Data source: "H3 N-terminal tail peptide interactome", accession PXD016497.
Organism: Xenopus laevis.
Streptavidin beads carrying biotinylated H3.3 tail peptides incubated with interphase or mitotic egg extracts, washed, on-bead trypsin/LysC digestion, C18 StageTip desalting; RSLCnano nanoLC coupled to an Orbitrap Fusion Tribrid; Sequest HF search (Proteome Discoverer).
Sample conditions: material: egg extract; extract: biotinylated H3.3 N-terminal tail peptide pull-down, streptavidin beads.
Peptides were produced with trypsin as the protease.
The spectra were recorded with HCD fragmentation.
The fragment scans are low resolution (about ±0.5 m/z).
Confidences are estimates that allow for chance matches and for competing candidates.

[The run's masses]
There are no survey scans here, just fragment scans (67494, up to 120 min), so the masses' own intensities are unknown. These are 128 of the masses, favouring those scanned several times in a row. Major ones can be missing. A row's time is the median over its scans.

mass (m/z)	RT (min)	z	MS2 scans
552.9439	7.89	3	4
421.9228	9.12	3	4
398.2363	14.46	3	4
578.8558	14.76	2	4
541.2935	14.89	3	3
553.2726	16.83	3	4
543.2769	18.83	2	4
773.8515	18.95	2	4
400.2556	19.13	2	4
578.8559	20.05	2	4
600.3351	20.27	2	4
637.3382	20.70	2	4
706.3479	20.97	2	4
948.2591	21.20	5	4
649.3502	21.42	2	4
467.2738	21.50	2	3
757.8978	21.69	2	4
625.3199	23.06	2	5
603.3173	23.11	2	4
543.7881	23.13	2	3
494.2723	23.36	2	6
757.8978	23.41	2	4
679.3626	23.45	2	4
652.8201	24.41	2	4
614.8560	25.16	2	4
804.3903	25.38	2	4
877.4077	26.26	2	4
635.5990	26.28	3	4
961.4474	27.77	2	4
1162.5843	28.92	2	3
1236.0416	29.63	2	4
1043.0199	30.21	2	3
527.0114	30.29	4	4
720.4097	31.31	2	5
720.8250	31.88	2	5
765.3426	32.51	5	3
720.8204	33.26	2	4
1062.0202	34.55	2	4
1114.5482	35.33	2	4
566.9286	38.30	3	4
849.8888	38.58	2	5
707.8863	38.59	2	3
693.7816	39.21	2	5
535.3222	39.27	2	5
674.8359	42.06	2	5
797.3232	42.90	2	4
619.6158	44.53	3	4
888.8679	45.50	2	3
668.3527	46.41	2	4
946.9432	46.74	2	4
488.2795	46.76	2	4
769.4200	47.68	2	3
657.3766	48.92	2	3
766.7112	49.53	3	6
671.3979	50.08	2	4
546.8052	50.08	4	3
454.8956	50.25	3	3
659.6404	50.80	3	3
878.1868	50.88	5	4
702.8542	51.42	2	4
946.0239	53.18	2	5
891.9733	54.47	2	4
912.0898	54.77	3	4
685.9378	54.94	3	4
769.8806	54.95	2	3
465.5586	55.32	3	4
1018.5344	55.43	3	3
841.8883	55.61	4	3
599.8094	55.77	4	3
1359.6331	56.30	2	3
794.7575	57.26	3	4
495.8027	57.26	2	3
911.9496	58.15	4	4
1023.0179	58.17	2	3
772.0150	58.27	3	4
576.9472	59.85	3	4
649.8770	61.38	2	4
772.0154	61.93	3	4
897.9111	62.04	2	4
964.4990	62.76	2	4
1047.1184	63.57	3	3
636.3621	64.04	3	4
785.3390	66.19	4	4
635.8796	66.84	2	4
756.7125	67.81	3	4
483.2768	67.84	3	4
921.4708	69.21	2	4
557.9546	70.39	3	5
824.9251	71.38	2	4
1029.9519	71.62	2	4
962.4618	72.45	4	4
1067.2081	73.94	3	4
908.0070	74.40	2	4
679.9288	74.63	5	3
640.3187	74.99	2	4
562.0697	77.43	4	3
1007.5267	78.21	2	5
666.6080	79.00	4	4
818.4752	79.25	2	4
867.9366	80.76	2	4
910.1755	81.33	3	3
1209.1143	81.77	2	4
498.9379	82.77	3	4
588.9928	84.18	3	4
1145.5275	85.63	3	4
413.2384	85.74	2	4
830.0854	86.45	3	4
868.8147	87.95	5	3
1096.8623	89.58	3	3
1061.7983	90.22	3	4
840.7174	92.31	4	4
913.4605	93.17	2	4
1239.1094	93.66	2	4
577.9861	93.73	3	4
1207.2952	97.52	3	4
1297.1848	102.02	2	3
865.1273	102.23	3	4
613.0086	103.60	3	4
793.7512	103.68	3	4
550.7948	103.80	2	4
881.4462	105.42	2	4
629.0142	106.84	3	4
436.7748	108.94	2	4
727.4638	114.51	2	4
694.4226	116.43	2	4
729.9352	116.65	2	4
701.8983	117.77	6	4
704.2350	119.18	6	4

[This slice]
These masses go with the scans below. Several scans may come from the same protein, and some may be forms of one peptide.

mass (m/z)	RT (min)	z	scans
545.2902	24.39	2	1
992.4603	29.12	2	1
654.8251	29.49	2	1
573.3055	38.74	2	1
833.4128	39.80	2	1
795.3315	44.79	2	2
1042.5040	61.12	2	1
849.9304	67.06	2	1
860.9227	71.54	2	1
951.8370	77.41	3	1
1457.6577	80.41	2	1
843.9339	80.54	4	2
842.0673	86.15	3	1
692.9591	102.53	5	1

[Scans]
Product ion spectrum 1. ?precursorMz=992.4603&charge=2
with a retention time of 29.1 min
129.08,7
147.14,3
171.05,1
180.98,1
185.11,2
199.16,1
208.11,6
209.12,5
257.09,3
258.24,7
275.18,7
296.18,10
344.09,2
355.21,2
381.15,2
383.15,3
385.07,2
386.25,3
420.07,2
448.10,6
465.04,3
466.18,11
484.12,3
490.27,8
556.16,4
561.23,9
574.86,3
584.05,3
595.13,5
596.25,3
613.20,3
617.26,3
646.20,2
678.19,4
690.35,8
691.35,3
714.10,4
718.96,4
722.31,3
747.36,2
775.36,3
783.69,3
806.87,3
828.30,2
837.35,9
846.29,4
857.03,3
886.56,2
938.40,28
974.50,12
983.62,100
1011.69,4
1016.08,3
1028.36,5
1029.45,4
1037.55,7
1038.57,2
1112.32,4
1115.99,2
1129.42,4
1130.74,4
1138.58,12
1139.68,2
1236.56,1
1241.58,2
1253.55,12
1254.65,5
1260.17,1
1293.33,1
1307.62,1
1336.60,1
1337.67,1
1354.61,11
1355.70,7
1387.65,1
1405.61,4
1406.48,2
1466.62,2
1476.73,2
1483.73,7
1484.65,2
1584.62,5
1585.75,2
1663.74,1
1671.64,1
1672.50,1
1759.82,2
What it could be:
1. QPSSTETDTVTFEASQQK	99%
Marked peaks: 129.08: y1-H2O; 147.14: y1; 208.11: b2-H2O; 257.09: y2-H2O; 275.18: y2; 296.18: b3-NH3; 383.15: b4-NH3; 386.25: y3-NH3; 484.12: b5-NH3; 490.27: y4; 561.23: y5; 613.20: b6-NH3; 690.35: y6; 691.35: y6 iso1; 828.30: b8-H2O; 837.35: y7; 846.29: b8; 938.40: y8; 983.62: prec-H2O++; 1028.36: b10-H2O; 1037.55: y9; 1038.57: y9 iso1; 1129.42: b11-H2O; 1138.58: y10; 1139.68: y10 iso1; 1236.56: y11-NH3; 1253.55: y11; 1254.65: y11 iso1; 1336.60: y12-H2O; 1354.61: y12; 1355.70: y12 iso1; 1405.61: b13-H2O; 1476.73: b14-H2O; 1483.73: y13; 1484.65: y13 iso1; 1584.62: y14; 1585.75: y14 iso1

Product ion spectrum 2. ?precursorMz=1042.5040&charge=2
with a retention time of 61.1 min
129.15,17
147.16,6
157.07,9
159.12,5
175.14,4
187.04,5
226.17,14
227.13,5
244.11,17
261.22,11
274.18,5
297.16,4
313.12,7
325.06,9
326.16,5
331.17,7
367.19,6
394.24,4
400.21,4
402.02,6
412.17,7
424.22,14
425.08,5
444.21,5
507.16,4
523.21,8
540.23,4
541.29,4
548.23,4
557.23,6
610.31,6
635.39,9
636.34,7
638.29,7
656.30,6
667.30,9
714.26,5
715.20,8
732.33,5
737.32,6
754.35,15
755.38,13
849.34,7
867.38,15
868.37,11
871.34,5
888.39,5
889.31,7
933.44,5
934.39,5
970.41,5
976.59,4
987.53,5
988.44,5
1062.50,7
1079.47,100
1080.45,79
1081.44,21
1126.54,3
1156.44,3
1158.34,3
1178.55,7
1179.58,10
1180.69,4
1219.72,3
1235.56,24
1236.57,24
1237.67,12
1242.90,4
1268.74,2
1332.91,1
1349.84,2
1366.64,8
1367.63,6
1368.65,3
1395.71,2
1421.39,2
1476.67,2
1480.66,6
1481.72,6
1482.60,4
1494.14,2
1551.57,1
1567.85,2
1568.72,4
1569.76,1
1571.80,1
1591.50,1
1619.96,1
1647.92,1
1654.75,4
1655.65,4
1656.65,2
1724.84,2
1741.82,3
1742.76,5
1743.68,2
What it could be:
1. GVSVSSSNMGVPDISGSVYNK	99%
Marked peaks: 129.15: a2 or y1-H2O; 147.16: y1; 157.07: b2; 226.17: b3-H2O; 244.11: b3; 261.22: y2; 325.06: b4-H2O; 412.17: b5-H2O; 424.22: y3; 425.08: y3 iso1; 523.21: y4; 540.23: y10++; 610.31: y5; 667.30: y6; 737.32: y7-NH3; 754.35: y7; 849.34: b9; 867.38: y8; 871.34: y17++; 888.39: b10-H2O; 889.31: b10-NH3; 987.53: b11-H2O; 1062.50: y10-NH3; 1079.47: y10; 1080.45: y10 iso1; 1178.55: y11; 1235.56: y12; 1366.64: y13; 1367.63: y13 iso1; 1480.66: y14; 1481.72: y14 iso1; 1567.85: y15; 1654.75: y16; 1655.65: y16 iso1; 1741.82: y17

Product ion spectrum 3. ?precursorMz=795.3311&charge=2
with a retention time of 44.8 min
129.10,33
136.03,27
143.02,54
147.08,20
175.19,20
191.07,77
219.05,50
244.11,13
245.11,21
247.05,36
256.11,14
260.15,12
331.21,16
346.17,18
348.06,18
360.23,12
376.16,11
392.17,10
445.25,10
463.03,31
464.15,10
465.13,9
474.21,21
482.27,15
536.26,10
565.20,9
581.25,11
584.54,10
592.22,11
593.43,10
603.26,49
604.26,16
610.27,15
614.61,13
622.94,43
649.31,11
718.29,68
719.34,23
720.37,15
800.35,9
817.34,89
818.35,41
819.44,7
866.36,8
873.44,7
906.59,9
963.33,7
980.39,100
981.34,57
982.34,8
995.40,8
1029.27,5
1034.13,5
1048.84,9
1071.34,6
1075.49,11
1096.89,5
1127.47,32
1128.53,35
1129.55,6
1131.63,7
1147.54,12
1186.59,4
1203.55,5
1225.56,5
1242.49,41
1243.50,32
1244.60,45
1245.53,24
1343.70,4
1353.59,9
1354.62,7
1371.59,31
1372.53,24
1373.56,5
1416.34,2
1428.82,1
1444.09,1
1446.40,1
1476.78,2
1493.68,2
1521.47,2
What it could be:
1. SMEDFYVDENGQR	99%
Marked peaks: 136.03: imm. Y; 175.19: y1; 191.07: a2; 219.05: b2; 348.06: b3; 360.23: y3; 445.25: b4-H2O; 463.03: b4; 464.15: b4 iso1; 474.21: y4; 592.22: b5-H2O; 603.26: y5; 604.26: y5 iso1; 610.27: b5; 718.29: y6; 719.34: y6 iso1; 800.35: y7-NH3; 817.34: y7; 818.35: y7 iso1; 963.33: y8-NH3; 980.39: y8; 981.34: y8 iso1; 1127.47: y9; 1225.56: y10-NH3; 1242.49: y10; 1243.50: y10 iso1; 1353.59: y11-H2O; 1354.62: y11-H2O iso1; 1371.59: y11; 1372.53: y11 iso1

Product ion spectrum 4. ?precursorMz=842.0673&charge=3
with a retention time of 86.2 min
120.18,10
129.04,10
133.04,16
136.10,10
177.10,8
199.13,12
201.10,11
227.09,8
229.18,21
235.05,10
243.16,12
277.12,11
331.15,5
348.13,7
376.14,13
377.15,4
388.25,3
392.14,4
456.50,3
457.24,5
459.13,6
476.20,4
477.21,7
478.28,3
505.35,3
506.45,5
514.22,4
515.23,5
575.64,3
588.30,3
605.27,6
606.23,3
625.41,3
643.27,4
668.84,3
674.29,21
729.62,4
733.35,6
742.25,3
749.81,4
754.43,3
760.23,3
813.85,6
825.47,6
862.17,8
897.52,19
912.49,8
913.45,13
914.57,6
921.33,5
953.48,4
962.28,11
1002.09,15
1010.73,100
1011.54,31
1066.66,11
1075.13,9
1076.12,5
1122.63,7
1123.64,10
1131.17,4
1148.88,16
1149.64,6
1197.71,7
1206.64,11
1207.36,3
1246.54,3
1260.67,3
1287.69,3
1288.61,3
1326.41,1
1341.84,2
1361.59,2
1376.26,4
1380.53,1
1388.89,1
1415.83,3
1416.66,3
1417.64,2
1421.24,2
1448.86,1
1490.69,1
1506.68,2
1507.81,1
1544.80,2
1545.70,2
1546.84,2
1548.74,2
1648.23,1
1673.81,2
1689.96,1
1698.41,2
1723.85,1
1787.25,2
What it could be:
1. IDFEPEASEELDRFLQEQNSK	99%
Marked peaks: 120.18: imm. F; 129.04: y1-H2O; 201.10: a2; 229.18: b2; 331.15: y3-NH3; 376.14: b3; 377.15: b3 iso1; 459.13: y4-NH3; 476.20: y4; 477.21: a4; 505.35: b4; 588.30: y5-NH3; 605.27: y5; 606.23: y5 iso1; 674.29: y17+++; 733.35: y6; 862.17: y14++; 897.52: y15++; 962.28: y16++; 1010.73: y17++; 1075.13: y18++; 1148.88: y19++; 1260.67: b11; 1506.68: y12; 1507.81: y12 iso1

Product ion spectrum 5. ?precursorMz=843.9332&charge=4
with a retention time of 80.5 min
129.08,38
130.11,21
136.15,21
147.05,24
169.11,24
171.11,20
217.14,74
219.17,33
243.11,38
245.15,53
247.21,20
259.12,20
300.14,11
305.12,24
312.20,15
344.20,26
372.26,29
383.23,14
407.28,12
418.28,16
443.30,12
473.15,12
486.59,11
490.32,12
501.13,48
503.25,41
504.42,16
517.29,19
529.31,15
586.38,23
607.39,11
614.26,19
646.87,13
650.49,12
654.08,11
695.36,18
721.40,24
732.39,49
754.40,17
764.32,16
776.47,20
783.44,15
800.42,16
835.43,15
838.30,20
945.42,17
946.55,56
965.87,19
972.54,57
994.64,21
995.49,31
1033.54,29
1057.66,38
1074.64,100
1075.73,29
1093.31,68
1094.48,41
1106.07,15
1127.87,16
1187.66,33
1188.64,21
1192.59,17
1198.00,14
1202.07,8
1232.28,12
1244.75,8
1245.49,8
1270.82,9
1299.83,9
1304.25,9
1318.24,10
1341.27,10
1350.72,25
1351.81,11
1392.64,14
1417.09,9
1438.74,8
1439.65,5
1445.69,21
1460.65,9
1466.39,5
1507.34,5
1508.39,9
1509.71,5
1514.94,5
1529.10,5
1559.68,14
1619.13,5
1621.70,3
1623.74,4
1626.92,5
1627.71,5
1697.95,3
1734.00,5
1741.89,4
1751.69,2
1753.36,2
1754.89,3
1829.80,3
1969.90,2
What it could be:
1. MLVVLVQGNRDPDSKVNDSLVEQDAQDLFK	99%
Marked peaks: 129.08: y1-H2O; 147.05: y1; 217.14: a2; 245.15: b2; 344.20: b3; 407.28: y3; 443.30: b4; 650.49: y5; 721.40: y6; 783.44: b7; 1074.64: y19++; 1192.59: y10; 1350.72: y24-H2O++; 1392.64: y12; 1621.70: y14; 1734.00: b16-H2O

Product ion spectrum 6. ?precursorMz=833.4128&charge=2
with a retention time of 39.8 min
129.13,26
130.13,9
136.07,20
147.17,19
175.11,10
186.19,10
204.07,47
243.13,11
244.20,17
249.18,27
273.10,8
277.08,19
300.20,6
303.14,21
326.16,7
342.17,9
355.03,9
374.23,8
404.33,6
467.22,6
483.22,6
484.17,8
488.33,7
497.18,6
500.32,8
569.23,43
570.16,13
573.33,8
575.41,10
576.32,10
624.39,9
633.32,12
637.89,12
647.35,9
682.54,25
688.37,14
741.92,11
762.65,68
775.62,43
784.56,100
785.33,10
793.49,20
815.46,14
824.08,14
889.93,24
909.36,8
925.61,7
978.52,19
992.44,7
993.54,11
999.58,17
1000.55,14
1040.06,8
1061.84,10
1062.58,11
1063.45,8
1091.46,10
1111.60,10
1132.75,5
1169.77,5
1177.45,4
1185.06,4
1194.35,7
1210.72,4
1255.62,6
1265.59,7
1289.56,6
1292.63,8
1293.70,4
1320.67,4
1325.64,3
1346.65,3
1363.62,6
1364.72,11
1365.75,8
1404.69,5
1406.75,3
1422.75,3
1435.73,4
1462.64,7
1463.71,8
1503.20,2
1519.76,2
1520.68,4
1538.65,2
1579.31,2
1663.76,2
What it could be:
1. LRETS(+79.97)PVDISNAVGK	95%
Marked peaks: 129.13: y1-H2O; 147.17: y1; 186.19: y2-H2O; 204.07: y2; 303.14: y3; 374.23: y4; 483.22: b4-NH3; 488.33: y5; 497.18: b9-H3PO4++; 500.32: b4; 569.23: b5-H3PO4; 570.16: b5-H3PO4 iso1; 575.41: y6; 633.32: b12-H3PO4++; 682.54: b12++; 688.37: y7; 784.56: prec-H3PO4++; 978.52: b8; 993.54: b9-H3PO4; 999.58: y10; 1091.46: b9; 1169.77: y12-H3PO4; 1265.59: b12-H3PO4; 1292.63: b11; 1293.70: b11 iso1; 1346.65: b12-NH3; 1363.62: b12; 1364.72: b13-H3PO4; 1365.75: b13-H3PO4 iso1; 1462.64: b13; 1519.76: b14

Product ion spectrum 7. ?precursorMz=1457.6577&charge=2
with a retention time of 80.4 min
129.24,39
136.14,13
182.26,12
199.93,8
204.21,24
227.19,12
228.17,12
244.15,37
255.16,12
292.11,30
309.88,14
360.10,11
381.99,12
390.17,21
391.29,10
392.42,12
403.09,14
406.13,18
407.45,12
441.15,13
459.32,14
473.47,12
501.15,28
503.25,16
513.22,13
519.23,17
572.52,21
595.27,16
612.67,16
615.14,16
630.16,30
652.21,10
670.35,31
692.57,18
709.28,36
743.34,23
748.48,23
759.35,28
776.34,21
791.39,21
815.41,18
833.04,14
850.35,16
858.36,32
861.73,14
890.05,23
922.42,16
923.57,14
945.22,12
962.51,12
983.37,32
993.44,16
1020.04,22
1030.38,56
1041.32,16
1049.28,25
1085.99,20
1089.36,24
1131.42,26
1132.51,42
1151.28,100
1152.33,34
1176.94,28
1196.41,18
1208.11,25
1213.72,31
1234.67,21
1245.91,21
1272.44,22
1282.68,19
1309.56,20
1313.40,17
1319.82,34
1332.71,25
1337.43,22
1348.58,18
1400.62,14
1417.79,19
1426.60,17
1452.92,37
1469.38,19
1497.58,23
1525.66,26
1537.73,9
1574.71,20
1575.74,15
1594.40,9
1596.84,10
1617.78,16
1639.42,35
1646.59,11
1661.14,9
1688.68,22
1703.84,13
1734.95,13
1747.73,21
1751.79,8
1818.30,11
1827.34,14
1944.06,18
What it could be:
1. QVYQQEYGTELEDSITGDTSGYFQR	90%
Marked peaks: 136.14: imm. Y; 199.93: a2; 501.15: b4-H2O; 519.23: b4; 595.27: y4-H2O; 630.16: b5-NH3; 652.21: y5-H2O; 670.35: y5; 759.35: b6-NH3; 776.34: b6; 858.36: y7; 922.42: b7-NH3; 1030.38: y9; 1131.42: y10; 1688.68: y15

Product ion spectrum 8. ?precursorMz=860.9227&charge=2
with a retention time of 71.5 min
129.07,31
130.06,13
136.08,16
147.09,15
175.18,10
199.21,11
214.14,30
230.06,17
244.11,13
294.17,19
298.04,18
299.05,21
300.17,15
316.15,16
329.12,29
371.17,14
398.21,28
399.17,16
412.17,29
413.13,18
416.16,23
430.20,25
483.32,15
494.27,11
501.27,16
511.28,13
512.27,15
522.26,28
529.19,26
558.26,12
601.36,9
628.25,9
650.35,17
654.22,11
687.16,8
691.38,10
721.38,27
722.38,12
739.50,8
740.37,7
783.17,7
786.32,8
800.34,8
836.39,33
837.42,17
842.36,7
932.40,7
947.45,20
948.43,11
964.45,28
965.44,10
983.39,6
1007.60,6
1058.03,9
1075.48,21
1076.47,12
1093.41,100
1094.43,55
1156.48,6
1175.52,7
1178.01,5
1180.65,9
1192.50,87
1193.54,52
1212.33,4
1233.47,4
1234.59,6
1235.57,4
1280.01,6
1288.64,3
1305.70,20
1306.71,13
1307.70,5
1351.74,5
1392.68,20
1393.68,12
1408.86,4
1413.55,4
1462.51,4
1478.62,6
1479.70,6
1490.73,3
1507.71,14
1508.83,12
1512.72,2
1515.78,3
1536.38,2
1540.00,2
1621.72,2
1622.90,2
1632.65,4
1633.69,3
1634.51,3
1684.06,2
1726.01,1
Relative to scan 5, the neutral mass is about 1651.87 Da lighter. Shared peaks include scan 5's y1, y5, y6, y10, y12 and y14.
What it could be:
1. VNDSLVEQDAQDLFK	99%
Marked peaks: 129.07: y1-H2O; 147.09: y1; 214.14: b2; 294.17: y2; 329.12: b3; 398.21: b4-H2O; 416.16: b4; 501.27: a5; 511.28: b5-H2O; 512.27: b5-NH3; 522.26: y4; 529.19: b5; 628.25: b6; 650.35: y5; 721.38: y6; 722.38: y6 iso1; 836.39: y7; 837.42: y7 iso1; 947.45: y8-NH3; 948.43: y8-NH3 iso1; 964.45: y8; 965.44: y8 iso1; 983.39: b9-NH3; 1075.48: y9-H2O; 1093.41: y9; 1094.43: y9 iso1; 1175.52: y10-NH3; 1192.50: y10; 1193.54: y10 iso1; 1288.64: y11-NH3; 1305.70: y11; 1306.71: y11 iso1; 1392.68: y12; 1393.68: y12 iso1; 1490.73: y13-NH3; 1507.71: y13; 1508.83: y13 iso1; 1621.72: y14; 1622.90: y14 iso1

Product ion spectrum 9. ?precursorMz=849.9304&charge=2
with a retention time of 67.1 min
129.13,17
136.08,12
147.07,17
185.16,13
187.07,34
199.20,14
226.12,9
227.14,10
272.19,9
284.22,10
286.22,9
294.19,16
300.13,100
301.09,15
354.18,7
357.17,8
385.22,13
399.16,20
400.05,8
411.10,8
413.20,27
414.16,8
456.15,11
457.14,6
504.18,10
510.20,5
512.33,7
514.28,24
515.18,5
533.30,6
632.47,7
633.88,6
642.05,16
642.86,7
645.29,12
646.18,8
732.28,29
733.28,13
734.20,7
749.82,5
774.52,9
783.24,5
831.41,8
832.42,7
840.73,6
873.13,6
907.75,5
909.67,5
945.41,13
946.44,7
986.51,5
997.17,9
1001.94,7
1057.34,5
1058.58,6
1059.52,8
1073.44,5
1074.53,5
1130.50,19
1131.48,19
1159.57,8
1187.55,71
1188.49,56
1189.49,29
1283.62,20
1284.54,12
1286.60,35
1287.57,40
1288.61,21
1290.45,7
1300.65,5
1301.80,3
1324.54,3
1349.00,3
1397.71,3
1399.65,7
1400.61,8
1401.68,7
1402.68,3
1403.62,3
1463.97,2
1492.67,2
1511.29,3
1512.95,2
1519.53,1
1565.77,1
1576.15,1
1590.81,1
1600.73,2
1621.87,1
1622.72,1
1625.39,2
What it could be:
1. GEIIVGGQNVSMGYFK	99%
Marked peaks: 129.13: y1-H2O; 136.08: imm. Y; 147.07: y1; 187.07: b2; 272.19: a3; 294.19: y2; 300.13: b3; 385.22: a4; 413.20: b4; 414.16: b4 iso1; 512.33: b5; 514.28: y4; 515.18: y4 iso1; 645.29: y5; 732.28: y6; 733.28: y6 iso1; 831.41: y7; 945.41: y8; 946.44: y8 iso1; 1073.44: y9; 1130.50: y10; 1187.55: y11; 1188.49: y11 iso1; 1286.60: y12; 1399.65: y13

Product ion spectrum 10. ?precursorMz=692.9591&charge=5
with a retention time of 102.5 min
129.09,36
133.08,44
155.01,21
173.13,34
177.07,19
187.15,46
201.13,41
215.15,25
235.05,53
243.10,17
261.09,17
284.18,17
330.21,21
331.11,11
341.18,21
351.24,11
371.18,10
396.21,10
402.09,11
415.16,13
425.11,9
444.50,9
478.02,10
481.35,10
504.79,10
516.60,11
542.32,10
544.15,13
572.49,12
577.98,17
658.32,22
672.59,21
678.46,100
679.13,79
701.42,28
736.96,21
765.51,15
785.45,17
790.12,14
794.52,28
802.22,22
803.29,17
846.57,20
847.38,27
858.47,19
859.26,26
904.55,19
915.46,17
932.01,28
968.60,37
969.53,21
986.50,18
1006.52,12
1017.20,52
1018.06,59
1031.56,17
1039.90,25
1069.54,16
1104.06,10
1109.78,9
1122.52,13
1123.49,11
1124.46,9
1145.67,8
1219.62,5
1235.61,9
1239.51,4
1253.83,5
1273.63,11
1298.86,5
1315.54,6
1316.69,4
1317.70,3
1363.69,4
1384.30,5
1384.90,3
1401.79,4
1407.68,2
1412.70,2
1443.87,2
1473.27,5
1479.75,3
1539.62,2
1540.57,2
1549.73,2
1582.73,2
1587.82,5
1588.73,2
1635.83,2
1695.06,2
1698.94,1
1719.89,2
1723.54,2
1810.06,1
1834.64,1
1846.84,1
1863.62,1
What it could be:
1. TVSHFETLATIDIPGADTLDKLFEHGVTTFGK	99%
Marked peaks: 129.09: y1-H2O; 173.13: a2; 187.15: y2-NH3; 201.13: b2; 351.24: y3; 402.09: b7++; 425.11: b4; 544.15: b10++ or a5; 572.49: b5; 658.32: b12++; 678.46: y19+++; 701.42: b6; 802.22: b7; 846.57: y8; 904.55: y16++; 915.46: b8; 968.60: y18++; 986.50: b9; 1017.20: y19++; 1069.54: b10-H2O; 1122.52: y10; 1123.49: y10 iso1; 1235.61: y11; 1273.63: y24++; 1315.54: b12; 1316.69: b12 iso1; 1363.69: y12; 1582.73: b15; 1635.83: b16-H2O

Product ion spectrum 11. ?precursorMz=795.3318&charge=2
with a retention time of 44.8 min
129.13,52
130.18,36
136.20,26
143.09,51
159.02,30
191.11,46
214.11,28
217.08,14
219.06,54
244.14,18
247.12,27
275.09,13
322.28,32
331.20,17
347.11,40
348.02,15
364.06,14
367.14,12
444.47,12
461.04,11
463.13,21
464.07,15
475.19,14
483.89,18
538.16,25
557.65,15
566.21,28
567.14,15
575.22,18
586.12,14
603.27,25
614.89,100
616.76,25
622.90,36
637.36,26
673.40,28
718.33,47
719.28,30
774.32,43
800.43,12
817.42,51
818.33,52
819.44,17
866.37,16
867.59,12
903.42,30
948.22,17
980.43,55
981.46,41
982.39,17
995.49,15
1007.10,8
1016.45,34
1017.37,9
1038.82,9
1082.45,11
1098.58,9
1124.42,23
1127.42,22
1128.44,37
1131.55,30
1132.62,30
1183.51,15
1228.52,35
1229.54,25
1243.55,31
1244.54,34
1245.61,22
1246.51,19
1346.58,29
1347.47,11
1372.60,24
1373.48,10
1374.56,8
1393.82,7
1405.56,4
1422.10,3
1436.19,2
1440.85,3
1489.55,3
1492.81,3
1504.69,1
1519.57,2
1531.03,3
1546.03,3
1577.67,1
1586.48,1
The same precursor as scan 3 and at about the same time. Recurring here: scan 3's b2, b4, y5, y6, y7, y8 and y9.
What it could be:
1. SMEDFYVDENGQR	99%
Marked peaks: 136.20: imm. Y; 191.11: a2; 219.06: b2; 463.13: b4; 603.27: y5; 718.33: y6; 800.43: y7-NH3; 817.42: y7; 980.43: y8; 981.46: y8 iso1; 1127.42: y9

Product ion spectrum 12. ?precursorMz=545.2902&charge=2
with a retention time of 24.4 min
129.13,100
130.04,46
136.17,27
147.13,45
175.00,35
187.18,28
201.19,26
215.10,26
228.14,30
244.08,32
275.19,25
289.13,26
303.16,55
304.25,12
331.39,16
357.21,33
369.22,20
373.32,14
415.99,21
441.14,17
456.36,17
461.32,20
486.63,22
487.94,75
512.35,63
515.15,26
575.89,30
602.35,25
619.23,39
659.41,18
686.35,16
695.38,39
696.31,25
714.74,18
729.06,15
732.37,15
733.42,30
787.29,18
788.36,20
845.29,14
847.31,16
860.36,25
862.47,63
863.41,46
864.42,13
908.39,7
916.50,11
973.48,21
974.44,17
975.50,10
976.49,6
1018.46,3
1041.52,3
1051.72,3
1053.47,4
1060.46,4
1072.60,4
What it could be:
1. VQEMSVIQR	99%
Marked peaks: 175.00: y1; 228.14: b2; 303.16: y2; 357.21: b3; 602.35: y5; 733.42: y6; 787.29: b7; 862.47: y7; 973.48: y8-NH3

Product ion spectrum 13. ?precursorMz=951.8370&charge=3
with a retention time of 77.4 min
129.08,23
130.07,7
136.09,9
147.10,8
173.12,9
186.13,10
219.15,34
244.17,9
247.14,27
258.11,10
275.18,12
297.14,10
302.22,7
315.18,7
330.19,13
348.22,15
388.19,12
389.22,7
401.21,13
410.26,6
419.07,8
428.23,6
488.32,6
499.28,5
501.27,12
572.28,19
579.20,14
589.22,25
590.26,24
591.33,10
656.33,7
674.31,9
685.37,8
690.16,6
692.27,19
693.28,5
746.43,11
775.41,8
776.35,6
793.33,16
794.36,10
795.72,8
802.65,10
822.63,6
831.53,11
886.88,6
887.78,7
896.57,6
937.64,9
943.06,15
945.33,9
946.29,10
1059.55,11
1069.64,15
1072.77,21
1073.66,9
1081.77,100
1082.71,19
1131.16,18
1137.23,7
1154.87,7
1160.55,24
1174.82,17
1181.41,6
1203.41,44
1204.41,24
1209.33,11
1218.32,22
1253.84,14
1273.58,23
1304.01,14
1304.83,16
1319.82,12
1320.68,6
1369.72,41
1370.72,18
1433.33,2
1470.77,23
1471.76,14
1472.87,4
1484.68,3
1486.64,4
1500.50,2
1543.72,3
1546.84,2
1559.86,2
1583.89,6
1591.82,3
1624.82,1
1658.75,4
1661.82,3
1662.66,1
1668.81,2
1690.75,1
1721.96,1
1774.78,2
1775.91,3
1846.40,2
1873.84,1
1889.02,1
What it could be:
1. VFTASSVPTENHITPGQSTDLVALLQK	98%
Marked peaks: 129.08: y1-H2O; 147.10: y1; 219.15: a2; 247.14: b2; 258.11: y2-NH3; 275.18: y2; 297.14: b6++; 330.19: b3-H2O; 348.22: b3; 388.19: y3; 401.21: b4-H2O; 419.07: b4; 488.32: b5-H2O; 501.27: y4; 572.28: y5; 674.31: b7-H2O; 685.37: y13++; 692.27: b7 or b13++; 1069.64: y10-H2O; 1072.77: y20-H2O++; 1081.77: y20++; 1131.16: y21++; 1174.82: y22++; 1209.33: y23-H2O++; 1218.32: y23++; 1253.84: y24++; 1304.01: y25++; 1369.72: y13; 1370.72: y13 iso1; 1470.77: y14; 1471.76: y14 iso1; 1484.68: b14; 1583.89: y15

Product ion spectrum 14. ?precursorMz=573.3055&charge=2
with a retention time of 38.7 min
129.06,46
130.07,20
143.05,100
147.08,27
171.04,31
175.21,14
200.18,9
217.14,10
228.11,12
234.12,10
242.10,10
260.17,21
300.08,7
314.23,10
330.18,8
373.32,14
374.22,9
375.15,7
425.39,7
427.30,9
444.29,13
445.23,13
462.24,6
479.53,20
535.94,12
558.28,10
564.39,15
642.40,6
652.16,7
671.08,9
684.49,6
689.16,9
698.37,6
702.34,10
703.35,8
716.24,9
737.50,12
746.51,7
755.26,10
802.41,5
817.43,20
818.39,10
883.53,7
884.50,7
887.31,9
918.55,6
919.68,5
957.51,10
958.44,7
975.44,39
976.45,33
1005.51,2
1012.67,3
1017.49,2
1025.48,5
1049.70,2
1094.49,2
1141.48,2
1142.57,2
What it could be:
1. GLGTDEEAIIK	99%
Marked peaks: 129.06: y1-H2O; 143.05: a2; 147.08: y1; 171.04: b2; 200.18: a3; 228.11: b3; 242.10: y2-H2O; 260.17: y2; 373.32: y3; 427.30: y4-NH3; 444.29: y4; 535.94: y10-H2O++; 564.39: prec-H2O++; 684.49: y6-H2O; 702.34: y6; 755.26: b8-H2O; 817.43: y7; 818.39: y7 iso1; 918.55: y8; 957.51: y9-H2O; 975.44: y9

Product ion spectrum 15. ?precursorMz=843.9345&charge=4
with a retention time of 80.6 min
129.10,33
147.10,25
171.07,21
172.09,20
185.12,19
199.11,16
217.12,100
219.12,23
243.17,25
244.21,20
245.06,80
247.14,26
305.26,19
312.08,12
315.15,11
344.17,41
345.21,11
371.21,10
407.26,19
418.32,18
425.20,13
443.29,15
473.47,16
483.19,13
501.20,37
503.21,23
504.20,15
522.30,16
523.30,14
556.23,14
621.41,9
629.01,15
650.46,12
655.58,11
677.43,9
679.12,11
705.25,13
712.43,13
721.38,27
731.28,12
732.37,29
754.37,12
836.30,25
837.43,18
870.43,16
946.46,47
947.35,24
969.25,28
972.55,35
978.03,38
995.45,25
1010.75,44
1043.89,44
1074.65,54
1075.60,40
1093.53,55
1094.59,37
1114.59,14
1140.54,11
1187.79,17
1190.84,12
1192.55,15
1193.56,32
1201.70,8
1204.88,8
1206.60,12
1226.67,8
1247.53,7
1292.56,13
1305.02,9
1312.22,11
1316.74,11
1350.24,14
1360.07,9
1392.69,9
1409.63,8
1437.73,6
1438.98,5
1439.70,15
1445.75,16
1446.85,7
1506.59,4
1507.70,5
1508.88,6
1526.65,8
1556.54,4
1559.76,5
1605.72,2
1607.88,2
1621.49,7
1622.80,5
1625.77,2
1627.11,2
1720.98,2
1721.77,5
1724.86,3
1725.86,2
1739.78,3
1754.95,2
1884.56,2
The same precursor as scan 5 and at about the same time. The peaks in common include scan 5's b4, y1, y3, y5, y6, y10, y12 and y19++.
What it could be:
1. MLVVLVQGNRDPDSKVNDSLVEQDAQDLFK	99%
Marked peaks: 129.10: y1-H2O; 147.10: y1; 217.12: a2; 245.06: b2; 344.17: b3; 407.26: y3; 425.20: b4-H2O; 443.29: b4; 522.30: y4; 556.23: b5 or b10++; 650.46: y5; 721.38: y6; 836.30: y7; 946.46: y8-H2O; 947.35: y8-H2O iso1; 1010.75: y27+++; 1043.89: y28+++; 1074.65: y19++; 1093.53: y9; 1094.59: y9 iso1; 1140.54: b21++; 1192.55: y10; 1360.07: y24++; 1392.69: y12; 1437.73: b13; 1621.49: y29++; 1720.98: y15

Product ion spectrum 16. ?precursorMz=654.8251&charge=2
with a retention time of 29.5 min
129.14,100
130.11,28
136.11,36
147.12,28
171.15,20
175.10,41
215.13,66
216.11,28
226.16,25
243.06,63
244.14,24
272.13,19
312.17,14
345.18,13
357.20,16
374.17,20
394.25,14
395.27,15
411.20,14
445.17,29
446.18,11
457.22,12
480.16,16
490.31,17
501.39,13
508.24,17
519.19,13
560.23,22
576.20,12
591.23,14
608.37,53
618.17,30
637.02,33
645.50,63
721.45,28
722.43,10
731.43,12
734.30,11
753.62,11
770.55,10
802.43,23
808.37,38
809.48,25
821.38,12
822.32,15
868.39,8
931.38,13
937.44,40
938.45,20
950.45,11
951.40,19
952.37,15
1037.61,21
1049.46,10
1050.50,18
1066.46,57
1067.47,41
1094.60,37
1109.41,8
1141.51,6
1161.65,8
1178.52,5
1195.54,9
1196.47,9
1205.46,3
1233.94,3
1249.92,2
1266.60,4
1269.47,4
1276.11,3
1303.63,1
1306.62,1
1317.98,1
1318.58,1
What it could be:
1. LEEESLYAAQR	99%
Marked peaks: 136.11: imm. Y; 175.10: y1; 215.13: a2; 243.06: b2; 357.20: y3-NH3; 374.17: y3; 445.17: y4; 446.18: y4 iso1; 560.23: a5; 591.23: y5-NH3; 608.37: y5; 645.50: prec-H2O++; 721.45: y6; 722.43: y6 iso1; 808.37: y7; 809.48: y7 iso1; 937.44: y8; 938.45: y8 iso1; 1049.46: y9-NH3; 1066.46: y9; 1067.47: y9 iso1; 1178.52: y10-NH3; 1195.54: y10

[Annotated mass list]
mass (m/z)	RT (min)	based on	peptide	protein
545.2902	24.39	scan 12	VQEMSVIQR	acsl4.L
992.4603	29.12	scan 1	QPSSTETDTVTFEASQQK	ubap2.S
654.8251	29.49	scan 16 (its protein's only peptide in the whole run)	LEEESLYAAQR	ap1ar.S (rests on one peptide)
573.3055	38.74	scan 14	GLGTDEEAIIK	Annexin (Q7ZY99)
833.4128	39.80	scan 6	LRETS(+79.97)PVDISNAVGK	ubap2.S
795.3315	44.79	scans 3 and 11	SMEDFYVDENGQR	acsl4.L
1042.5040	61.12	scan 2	GVSVSSSNMGVPDISGSVYNK	ubap2.S
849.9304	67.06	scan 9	GEIIVGGQNVSMGYFK	acsl4.L
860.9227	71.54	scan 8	VNDSLVEQDAQDLFK	Annexin (Q7ZY99)
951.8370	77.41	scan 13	VFTASSVPTENHITPGQSTDLVALLQK	ubap2.S
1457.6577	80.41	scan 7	QVYQQEYGTELEDSITGDTSGYFQR	Annexin (Q7ZY99)
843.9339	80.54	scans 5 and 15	MLVVLVQGNRDPDSKVNDSLVEQDAQDLFK	Annexin (Q7ZY99)
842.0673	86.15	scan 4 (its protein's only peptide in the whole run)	IDFEPEASEELDRFLQEQNSK	Chromatin assembly factor 1 subunit A (A0A974DZ97) (rests on one peptide)
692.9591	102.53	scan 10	TVSHFETLATIDIPGADTLDKLFEHGVTTFGK	acsl4.L

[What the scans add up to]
- Scans 1, 2, 6 and 13: 4 peptides of Ubiquitin-associated protein 2 isoform X1 (ubap2.S, A0A8J0U316). These scans cover residues 320-364, 504-518 and 1080-1100 of its 1197 residues.
- Scans 3, 9, 10, 11 and 12: 4 peptides of long-chain-fatty-acid--CoA ligase (acsl4.L, A0A8J0TGS4). These scans cover residues 61-92, 389-397, 517-532 and 537-549 of its 711 residues.
- Scans 5, 7, 8, 14 and 15: 4 peptides of Annexin (LOC398472, Q7ZY99). These scans cover residues 60-70 and 157-211 of its 351 residues.